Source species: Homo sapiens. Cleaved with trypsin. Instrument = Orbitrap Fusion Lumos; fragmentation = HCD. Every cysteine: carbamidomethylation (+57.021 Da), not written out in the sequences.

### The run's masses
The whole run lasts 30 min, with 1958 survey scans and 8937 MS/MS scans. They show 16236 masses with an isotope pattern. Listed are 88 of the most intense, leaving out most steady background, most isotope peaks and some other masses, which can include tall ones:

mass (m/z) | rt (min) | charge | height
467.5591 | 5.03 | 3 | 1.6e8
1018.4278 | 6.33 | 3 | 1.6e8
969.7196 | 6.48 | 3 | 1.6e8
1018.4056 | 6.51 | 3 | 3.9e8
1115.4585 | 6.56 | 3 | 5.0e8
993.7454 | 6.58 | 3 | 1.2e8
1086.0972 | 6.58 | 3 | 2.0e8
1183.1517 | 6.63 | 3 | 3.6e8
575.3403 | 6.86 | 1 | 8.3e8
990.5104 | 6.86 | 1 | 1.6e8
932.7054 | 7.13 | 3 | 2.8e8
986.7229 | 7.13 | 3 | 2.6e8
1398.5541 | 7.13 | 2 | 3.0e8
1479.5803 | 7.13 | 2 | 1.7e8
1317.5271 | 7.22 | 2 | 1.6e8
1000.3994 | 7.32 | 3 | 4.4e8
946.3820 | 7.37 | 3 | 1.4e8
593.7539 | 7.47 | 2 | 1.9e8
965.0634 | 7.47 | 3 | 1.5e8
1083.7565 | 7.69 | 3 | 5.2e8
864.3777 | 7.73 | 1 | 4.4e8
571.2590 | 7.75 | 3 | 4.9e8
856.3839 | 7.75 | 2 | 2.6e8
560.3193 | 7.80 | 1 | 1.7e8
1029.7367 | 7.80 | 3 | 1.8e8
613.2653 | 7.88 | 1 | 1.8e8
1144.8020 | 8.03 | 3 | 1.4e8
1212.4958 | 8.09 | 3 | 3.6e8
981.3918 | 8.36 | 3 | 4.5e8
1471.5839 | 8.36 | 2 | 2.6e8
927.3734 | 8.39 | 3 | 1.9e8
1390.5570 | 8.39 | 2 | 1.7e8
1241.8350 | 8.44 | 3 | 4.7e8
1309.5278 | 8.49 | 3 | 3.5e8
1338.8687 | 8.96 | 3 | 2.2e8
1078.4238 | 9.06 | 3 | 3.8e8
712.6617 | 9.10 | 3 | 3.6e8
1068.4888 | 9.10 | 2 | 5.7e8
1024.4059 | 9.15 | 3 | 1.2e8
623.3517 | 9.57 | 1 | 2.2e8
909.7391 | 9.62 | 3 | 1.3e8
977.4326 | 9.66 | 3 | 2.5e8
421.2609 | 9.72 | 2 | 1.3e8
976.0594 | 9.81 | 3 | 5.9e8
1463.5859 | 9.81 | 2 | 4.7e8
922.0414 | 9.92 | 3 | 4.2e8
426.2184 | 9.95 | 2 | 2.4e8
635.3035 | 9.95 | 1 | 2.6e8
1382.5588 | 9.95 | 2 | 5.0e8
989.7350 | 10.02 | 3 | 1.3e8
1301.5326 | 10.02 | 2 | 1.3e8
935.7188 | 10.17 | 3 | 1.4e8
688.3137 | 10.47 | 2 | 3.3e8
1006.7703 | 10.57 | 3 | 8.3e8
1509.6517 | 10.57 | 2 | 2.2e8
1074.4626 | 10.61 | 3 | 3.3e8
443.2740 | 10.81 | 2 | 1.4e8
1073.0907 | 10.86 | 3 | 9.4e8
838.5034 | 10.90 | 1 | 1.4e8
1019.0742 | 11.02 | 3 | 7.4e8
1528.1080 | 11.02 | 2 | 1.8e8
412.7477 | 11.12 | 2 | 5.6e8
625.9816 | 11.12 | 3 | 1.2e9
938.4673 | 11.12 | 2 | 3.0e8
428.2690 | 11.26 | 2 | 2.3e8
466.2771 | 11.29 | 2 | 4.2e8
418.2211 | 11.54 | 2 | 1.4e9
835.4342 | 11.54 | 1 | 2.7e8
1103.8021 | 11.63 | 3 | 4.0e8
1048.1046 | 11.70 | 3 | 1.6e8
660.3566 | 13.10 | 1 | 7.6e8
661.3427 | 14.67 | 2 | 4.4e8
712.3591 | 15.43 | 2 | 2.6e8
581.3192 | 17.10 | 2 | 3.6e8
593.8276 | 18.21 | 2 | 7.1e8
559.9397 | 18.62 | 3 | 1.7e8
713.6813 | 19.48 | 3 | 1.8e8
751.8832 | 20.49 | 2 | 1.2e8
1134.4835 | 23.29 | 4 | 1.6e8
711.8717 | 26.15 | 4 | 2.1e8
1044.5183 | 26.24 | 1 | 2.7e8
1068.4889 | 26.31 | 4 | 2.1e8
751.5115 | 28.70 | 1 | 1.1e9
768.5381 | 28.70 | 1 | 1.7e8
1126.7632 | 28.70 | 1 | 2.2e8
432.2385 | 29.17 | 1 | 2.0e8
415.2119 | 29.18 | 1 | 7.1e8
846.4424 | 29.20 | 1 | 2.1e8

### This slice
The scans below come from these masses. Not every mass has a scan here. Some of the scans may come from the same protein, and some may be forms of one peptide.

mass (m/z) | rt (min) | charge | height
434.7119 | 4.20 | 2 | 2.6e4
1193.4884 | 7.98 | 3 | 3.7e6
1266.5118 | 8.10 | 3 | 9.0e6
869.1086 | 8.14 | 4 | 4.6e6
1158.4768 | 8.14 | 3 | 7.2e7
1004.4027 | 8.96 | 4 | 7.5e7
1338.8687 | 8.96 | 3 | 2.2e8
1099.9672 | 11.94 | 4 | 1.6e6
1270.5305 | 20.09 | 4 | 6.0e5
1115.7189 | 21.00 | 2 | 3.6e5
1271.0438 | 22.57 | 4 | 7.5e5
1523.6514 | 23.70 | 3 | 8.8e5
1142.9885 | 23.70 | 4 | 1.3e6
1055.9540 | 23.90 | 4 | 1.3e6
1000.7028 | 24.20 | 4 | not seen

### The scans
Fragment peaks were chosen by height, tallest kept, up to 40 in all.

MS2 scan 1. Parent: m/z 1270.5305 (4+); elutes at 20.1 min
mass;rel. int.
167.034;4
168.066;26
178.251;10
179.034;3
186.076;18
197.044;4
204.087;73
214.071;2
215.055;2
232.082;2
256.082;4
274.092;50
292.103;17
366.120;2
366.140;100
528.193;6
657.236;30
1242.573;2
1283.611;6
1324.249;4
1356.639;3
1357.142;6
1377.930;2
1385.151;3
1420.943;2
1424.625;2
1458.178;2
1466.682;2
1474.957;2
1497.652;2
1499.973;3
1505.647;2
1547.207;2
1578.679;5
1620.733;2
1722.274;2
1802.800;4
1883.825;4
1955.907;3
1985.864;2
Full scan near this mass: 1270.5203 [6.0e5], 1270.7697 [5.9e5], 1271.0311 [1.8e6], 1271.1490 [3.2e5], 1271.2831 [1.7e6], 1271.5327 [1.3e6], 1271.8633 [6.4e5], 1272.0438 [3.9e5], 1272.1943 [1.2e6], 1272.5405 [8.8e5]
Ranking: no peptide assigned

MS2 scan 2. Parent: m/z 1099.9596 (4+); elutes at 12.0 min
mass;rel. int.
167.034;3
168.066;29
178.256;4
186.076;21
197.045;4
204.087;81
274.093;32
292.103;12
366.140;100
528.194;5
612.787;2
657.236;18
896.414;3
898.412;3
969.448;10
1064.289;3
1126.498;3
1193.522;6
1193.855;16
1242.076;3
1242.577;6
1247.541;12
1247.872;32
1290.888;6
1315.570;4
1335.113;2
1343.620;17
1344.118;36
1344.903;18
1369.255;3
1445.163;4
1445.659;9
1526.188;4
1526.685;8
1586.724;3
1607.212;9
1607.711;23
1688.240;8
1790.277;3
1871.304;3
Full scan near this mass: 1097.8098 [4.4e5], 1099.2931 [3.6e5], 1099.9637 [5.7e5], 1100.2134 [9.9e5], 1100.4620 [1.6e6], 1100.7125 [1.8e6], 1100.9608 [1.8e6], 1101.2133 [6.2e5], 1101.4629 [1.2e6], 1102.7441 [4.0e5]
Ranking: unknown

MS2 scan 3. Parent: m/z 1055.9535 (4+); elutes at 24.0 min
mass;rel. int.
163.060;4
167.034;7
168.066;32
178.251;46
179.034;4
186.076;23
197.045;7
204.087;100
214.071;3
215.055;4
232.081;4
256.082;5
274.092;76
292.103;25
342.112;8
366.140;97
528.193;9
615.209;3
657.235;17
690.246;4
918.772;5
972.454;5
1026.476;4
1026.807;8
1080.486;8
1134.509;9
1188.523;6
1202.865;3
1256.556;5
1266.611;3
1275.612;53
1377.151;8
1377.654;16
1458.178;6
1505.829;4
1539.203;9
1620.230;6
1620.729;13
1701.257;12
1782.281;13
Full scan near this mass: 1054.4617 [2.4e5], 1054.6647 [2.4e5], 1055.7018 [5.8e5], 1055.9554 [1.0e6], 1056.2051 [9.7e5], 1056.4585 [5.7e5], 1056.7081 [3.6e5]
Ranking: unknown

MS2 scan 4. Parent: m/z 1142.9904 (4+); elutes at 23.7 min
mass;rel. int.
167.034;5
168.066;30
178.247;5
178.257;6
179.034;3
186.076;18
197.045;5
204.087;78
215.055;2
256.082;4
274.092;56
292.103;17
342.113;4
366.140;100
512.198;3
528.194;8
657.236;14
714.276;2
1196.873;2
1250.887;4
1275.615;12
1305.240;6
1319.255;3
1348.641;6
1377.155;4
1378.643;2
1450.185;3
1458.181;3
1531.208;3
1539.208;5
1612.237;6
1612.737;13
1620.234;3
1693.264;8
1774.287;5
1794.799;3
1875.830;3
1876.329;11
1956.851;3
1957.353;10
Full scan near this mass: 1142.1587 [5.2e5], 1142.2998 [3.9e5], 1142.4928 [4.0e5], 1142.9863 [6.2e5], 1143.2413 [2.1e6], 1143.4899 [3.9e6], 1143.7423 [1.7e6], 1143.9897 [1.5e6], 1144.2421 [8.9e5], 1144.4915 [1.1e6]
Ranking: no peptide assigned

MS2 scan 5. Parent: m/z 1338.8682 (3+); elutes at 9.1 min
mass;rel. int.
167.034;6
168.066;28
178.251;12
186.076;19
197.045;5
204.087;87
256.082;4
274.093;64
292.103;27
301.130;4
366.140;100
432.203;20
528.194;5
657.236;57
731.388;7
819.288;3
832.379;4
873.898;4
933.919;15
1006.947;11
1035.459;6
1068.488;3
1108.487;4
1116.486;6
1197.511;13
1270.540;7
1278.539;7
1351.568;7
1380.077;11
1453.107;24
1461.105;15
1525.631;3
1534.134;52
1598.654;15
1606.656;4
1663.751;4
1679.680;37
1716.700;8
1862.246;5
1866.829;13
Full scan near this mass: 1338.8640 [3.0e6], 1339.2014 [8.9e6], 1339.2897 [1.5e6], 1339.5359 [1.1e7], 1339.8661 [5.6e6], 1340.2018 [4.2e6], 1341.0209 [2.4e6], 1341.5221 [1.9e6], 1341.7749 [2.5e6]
Ranking:
#1 HYTN(+2350.83)SSQDVTVPCR: 0.90
Protein: Immunoglobulin alpha-2 heavy chain (P0DOX2) (or a close relative)
Peaks accounted for: {"ox HexHexNAc": 366.14, "ox HexNAc": 204.09, "ox NeuAc-H2O": 274.09, "ox HexHexNAcNeuAc": 657.24, "ox HexNAc-2H2O": 168.07, "ox NeuAc": 292.10, "y3": 432.20, "ox HexNAc-H2O": 186.08, "Y1²⁺": 933.92, "Y1": 1866.83, "Y4²⁺": 1197.51, "Y1+Fuc²⁺": 1006.95, "Y5²⁺": 1278.54, "y6": 731.39, "Y2²⁺": 1035.46, "Y3²⁺": 1116.49, "ox Hex2HexNAc": 528.19, "b2": 301.13, "Y2+Fuc²⁺": 1108.49, "Y0": 1663.75, "Y0²⁺": 832.38}

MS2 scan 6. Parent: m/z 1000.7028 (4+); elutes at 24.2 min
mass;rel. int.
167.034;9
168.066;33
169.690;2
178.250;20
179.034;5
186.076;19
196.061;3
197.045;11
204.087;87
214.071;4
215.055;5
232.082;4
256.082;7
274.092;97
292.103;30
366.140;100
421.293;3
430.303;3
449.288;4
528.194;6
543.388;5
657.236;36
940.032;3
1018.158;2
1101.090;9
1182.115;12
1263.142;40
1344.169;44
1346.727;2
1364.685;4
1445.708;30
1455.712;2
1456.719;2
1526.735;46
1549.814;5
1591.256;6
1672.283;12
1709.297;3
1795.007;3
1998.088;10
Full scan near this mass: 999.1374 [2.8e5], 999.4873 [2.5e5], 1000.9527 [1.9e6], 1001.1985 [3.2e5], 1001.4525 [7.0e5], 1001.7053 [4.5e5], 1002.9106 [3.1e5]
Ranking:
#1 VVLHPN(+2204.77)YSQVDIGLIK: 0.90
Protein: Haptoglobin (HP, P00738)
Peaks accounted for: {"ox HexHexNAc": 366.14, "ox NeuAc-H2O": 274.09, "ox HexNAc": 204.09, "Y5²⁺": 1344.17, "Y4²⁺": 1263.14, "ox HexHexNAcNeuAc": 657.24, "ox HexNAc-2H2O": 168.07, "ox NeuAc": 292.10, "ox HexNAc-H2O": 186.08, "Y3²⁺": 1182.12, "Y1": 1998.09, "Y2²⁺": 1101.09, "ox Hex2HexNAc": 528.19, "y5": 543.39, "b4": 449.29, "y4": 430.30, "Y0": 1795.01, "a4": 421.29, "y12": 1346.73}

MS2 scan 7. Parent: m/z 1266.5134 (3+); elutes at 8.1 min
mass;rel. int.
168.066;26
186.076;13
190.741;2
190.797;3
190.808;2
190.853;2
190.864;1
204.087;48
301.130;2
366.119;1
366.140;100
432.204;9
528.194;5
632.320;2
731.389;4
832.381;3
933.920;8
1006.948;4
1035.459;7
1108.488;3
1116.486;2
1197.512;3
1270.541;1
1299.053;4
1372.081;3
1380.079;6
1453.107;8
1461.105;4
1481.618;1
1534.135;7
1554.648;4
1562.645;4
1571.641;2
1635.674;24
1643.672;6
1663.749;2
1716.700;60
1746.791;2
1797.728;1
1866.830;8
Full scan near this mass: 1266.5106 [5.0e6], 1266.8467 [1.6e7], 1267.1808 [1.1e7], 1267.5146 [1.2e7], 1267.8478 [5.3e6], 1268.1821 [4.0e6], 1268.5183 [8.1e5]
Ranking:
#1 HYTN(+2133.77)SSQDVTVPCR: 0.90
Protein: Immunoglobulin alpha-2 heavy chain (P0DOX2) (or a close relative)
Peaks accounted for: {"ox HexHexNAc": 366.14, "ox HexNAc": 204.09, "ox HexNAc-2H2O": 168.07, "ox HexNAc-H2O": 186.08, "y3": 432.20, "Y1²⁺": 933.92, "Y1": 1866.83, "Y2²⁺": 1035.46, "ox Hex2HexNAc": 528.19, "y6": 731.39, "Y1+Fuc²⁺": 1006.95, "Y2+Fuc²⁺": 1108.49, "Y4²⁺": 1197.51, "Y0²⁺": 832.38, "Y0": 1663.75, "Y3²⁺": 1116.49, "b2": 301.13, "y5": 632.32}

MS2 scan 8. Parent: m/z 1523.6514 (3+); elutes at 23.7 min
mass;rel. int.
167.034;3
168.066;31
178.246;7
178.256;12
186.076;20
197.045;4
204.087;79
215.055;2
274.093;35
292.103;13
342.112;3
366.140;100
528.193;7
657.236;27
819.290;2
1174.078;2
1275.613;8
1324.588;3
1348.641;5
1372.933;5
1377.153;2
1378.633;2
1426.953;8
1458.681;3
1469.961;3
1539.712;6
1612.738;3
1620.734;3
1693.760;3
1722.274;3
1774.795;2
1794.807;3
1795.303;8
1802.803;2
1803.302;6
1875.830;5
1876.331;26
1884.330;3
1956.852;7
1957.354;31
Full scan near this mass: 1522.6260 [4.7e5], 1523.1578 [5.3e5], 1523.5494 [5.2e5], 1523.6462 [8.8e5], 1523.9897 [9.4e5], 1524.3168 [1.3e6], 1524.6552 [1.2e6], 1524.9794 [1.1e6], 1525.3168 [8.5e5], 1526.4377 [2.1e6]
Ranking: unassigned

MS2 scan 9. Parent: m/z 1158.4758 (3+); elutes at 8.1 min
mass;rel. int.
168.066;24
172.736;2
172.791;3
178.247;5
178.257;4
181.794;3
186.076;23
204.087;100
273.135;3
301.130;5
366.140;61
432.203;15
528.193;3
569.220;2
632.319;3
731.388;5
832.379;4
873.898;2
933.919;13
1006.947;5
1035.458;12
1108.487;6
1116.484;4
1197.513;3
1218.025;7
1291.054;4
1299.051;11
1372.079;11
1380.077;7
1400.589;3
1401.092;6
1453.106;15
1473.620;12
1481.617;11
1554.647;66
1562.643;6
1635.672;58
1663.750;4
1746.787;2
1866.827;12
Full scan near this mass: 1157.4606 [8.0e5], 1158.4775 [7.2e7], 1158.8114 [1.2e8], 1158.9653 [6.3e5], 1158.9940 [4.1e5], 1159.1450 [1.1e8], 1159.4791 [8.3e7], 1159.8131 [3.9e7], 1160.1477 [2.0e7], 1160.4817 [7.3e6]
Ranking:
#1 HYTN(+1809.67)SSQDVTVPCR: 0.90
Protein: Immunoglobulin alpha-2 heavy chain (P0DOX2) (or a close relative)
Peaks accounted for: {"ox HexNAc": 204.09, "ox HexHexNAc": 366.14, "ox HexNAc-2H2O": 168.07, "ox HexNAc-H2O": 186.08, "y3": 432.20, "Y1²⁺": 933.92, "Y1": 1866.83, "Y2²⁺": 1035.46, "Y2+Fuc²⁺": 1108.49, "b2": 301.13, "y6": 731.39, "Y1+Fuc²⁺": 1006.95, "Y0²⁺": 832.38, "Y0": 1663.75, "Y3²⁺": 1116.48, "Y4²⁺": 1197.51, "ox Hex2HexNAc": 528.19, "y5": 632.32, "a2": 273.14}

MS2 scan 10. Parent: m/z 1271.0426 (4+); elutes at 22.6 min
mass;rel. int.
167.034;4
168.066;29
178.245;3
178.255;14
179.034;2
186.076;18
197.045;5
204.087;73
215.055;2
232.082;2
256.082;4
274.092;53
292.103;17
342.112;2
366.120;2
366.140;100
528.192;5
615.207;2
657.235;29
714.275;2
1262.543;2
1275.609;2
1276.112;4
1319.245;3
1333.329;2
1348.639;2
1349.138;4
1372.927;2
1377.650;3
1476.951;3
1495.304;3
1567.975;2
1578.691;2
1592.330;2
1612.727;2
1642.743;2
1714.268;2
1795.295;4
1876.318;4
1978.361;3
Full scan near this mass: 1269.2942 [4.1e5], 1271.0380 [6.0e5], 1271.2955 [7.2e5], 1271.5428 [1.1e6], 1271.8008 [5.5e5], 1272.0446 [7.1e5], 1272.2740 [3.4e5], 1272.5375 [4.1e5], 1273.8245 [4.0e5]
Ranking: not identified

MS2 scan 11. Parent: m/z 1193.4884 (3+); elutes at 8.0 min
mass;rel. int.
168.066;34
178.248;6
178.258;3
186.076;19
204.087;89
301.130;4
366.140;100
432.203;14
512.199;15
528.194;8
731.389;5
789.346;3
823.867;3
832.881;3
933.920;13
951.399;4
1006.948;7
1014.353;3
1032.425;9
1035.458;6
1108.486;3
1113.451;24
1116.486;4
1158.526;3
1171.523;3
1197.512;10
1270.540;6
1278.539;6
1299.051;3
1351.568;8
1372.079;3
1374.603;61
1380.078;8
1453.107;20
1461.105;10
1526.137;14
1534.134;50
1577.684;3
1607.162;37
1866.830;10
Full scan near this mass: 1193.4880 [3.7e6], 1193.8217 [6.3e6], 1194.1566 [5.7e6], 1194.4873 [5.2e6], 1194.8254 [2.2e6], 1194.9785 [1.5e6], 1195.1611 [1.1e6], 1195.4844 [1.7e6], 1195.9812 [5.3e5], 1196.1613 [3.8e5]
Ranking:
#1 HYTNSSQDVTVPCR plus an N-glycan near 1915 Da; its composition is open: 0.90
Protein: Immunoglobulin alpha-2 heavy chain (P0DOX2) (or a close relative)
Peaks accounted for: {"ox HexHexNAc": 366.14, "ox HexNAc": 204.09, "ox HexNAc-2H2O": 168.07, "ox HexNAc-H2O": 186.08, "ox HexHexNAcFuc": 512.20, "y3": 432.20, "Y1²⁺": 933.92, "Y1": 1866.83, "Y4²⁺": 1197.51, "b9": 1032.43, "ox Hex2HexNAc": 528.19, "Y1+Fuc²⁺": 1006.95, "Y2²⁺": 1035.46, "Y5²⁺": 1278.54, "y6": 731.39, "Y3²⁺": 1116.49, "b2": 301.13, "Y2+Fuc²⁺": 1108.49}

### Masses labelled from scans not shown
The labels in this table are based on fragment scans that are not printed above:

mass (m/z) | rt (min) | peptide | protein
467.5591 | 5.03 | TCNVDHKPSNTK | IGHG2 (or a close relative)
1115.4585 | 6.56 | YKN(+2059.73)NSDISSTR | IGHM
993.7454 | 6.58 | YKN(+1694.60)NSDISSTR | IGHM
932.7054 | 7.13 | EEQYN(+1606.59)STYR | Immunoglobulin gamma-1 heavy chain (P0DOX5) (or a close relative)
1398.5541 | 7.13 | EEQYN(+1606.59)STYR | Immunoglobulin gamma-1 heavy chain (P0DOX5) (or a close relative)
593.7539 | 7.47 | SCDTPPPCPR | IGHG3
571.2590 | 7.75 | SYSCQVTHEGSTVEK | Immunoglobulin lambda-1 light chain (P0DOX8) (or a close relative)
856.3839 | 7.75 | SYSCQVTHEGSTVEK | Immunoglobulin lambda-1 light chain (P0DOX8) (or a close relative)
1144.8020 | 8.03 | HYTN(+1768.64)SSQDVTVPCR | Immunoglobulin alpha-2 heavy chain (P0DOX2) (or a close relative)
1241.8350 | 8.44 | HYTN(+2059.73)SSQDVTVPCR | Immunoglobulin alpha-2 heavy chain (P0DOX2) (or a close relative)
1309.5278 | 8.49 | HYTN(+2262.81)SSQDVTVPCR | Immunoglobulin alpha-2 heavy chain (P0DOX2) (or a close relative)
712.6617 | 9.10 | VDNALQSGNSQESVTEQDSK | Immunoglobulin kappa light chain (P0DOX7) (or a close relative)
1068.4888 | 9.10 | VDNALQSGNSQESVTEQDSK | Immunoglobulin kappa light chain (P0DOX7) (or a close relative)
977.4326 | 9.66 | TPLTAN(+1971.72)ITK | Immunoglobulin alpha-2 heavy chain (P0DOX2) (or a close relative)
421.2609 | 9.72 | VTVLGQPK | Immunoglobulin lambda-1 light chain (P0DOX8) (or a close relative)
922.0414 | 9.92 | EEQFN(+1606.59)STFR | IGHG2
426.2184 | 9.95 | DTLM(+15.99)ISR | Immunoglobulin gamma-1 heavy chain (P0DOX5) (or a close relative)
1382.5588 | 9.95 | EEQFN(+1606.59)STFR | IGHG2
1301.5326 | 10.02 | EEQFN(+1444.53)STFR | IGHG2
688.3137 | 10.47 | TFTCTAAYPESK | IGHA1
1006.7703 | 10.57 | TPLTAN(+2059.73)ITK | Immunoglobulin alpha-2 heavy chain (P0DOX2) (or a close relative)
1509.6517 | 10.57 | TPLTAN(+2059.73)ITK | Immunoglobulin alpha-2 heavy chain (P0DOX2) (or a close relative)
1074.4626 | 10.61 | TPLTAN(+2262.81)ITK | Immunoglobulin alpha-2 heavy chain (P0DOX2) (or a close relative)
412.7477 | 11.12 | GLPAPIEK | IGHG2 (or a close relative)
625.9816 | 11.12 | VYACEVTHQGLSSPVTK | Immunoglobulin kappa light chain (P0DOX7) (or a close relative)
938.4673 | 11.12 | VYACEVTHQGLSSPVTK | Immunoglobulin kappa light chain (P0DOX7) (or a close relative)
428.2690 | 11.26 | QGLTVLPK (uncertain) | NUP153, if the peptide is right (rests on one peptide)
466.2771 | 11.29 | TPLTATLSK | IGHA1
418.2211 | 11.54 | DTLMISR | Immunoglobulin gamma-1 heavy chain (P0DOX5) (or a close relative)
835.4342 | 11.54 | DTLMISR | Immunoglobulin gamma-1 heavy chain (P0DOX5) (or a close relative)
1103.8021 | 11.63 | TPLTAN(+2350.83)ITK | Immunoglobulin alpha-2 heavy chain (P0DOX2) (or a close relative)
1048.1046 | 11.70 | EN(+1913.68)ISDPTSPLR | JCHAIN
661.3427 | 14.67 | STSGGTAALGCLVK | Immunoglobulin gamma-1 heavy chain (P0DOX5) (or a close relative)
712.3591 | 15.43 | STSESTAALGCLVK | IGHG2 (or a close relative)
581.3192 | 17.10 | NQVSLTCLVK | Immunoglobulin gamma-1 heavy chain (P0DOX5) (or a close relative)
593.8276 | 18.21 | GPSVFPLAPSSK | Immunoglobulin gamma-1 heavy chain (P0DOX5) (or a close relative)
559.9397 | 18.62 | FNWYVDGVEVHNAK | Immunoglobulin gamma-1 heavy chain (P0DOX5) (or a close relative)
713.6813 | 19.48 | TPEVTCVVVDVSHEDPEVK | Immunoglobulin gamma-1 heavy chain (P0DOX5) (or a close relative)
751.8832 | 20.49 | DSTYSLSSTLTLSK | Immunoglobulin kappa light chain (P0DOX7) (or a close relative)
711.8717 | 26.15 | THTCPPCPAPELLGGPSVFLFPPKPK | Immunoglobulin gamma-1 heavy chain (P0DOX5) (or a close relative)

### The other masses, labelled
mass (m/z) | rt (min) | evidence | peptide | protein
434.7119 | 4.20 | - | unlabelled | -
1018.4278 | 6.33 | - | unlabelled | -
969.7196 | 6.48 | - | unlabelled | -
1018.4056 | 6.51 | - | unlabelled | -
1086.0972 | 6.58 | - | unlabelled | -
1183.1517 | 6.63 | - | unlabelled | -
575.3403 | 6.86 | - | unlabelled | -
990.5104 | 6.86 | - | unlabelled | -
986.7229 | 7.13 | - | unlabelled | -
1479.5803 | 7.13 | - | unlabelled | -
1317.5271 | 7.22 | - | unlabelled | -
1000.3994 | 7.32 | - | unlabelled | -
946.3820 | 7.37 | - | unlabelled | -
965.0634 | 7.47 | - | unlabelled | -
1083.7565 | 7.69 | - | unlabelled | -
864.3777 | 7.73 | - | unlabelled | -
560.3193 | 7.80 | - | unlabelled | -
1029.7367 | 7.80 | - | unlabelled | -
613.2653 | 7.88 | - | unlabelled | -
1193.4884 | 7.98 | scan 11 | HYTNSSQDVTVPCR, glycosylated (about 1915 Da of glycan, composition uncertain) | Immunoglobulin alpha-2 heavy chain (P0DOX2) (or a close relative)
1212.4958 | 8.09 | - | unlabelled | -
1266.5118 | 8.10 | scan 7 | HYTN(+2133.77)SSQDVTVPCR | Immunoglobulin alpha-2 heavy chain (P0DOX2) (or a close relative)
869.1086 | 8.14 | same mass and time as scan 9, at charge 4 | HYTN(+1809.67)SSQDVTVPCR | Immunoglobulin alpha-2 heavy chain (P0DOX2) (or a close relative)
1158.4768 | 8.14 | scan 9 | HYTN(+1809.67)SSQDVTVPCR | Immunoglobulin alpha-2 heavy chain (P0DOX2) (or a close relative)
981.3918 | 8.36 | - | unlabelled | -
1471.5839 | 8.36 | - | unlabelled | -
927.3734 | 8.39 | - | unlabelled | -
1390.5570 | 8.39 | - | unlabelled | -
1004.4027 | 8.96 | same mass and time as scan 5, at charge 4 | HYTN(+2350.83)SSQDVTVPCR | Immunoglobulin alpha-2 heavy chain (P0DOX2) (or a close relative)
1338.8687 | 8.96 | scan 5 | HYTN(+2350.83)SSQDVTVPCR | Immunoglobulin alpha-2 heavy chain (P0DOX2) (or a close relative)
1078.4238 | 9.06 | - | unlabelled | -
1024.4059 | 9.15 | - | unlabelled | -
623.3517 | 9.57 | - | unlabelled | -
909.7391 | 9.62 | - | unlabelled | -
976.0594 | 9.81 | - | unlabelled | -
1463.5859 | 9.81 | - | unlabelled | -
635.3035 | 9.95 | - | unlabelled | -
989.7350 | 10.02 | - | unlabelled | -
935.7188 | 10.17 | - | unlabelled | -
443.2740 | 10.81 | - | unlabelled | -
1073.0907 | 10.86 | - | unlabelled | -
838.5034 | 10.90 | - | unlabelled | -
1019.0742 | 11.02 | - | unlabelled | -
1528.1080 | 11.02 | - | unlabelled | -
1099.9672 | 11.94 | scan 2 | unlabelled | -
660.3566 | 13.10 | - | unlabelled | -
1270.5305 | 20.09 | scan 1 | unlabelled | -
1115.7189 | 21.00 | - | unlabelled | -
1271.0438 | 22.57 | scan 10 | unlabelled | -
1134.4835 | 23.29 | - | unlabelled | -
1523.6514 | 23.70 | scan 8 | unlabelled | -
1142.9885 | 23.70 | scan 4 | unlabelled | -
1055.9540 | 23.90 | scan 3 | unlabelled | -
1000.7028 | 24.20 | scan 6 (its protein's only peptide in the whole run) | VVLHPN(+2204.77)YSQVDIGLIK | HP (rests on one peptide)
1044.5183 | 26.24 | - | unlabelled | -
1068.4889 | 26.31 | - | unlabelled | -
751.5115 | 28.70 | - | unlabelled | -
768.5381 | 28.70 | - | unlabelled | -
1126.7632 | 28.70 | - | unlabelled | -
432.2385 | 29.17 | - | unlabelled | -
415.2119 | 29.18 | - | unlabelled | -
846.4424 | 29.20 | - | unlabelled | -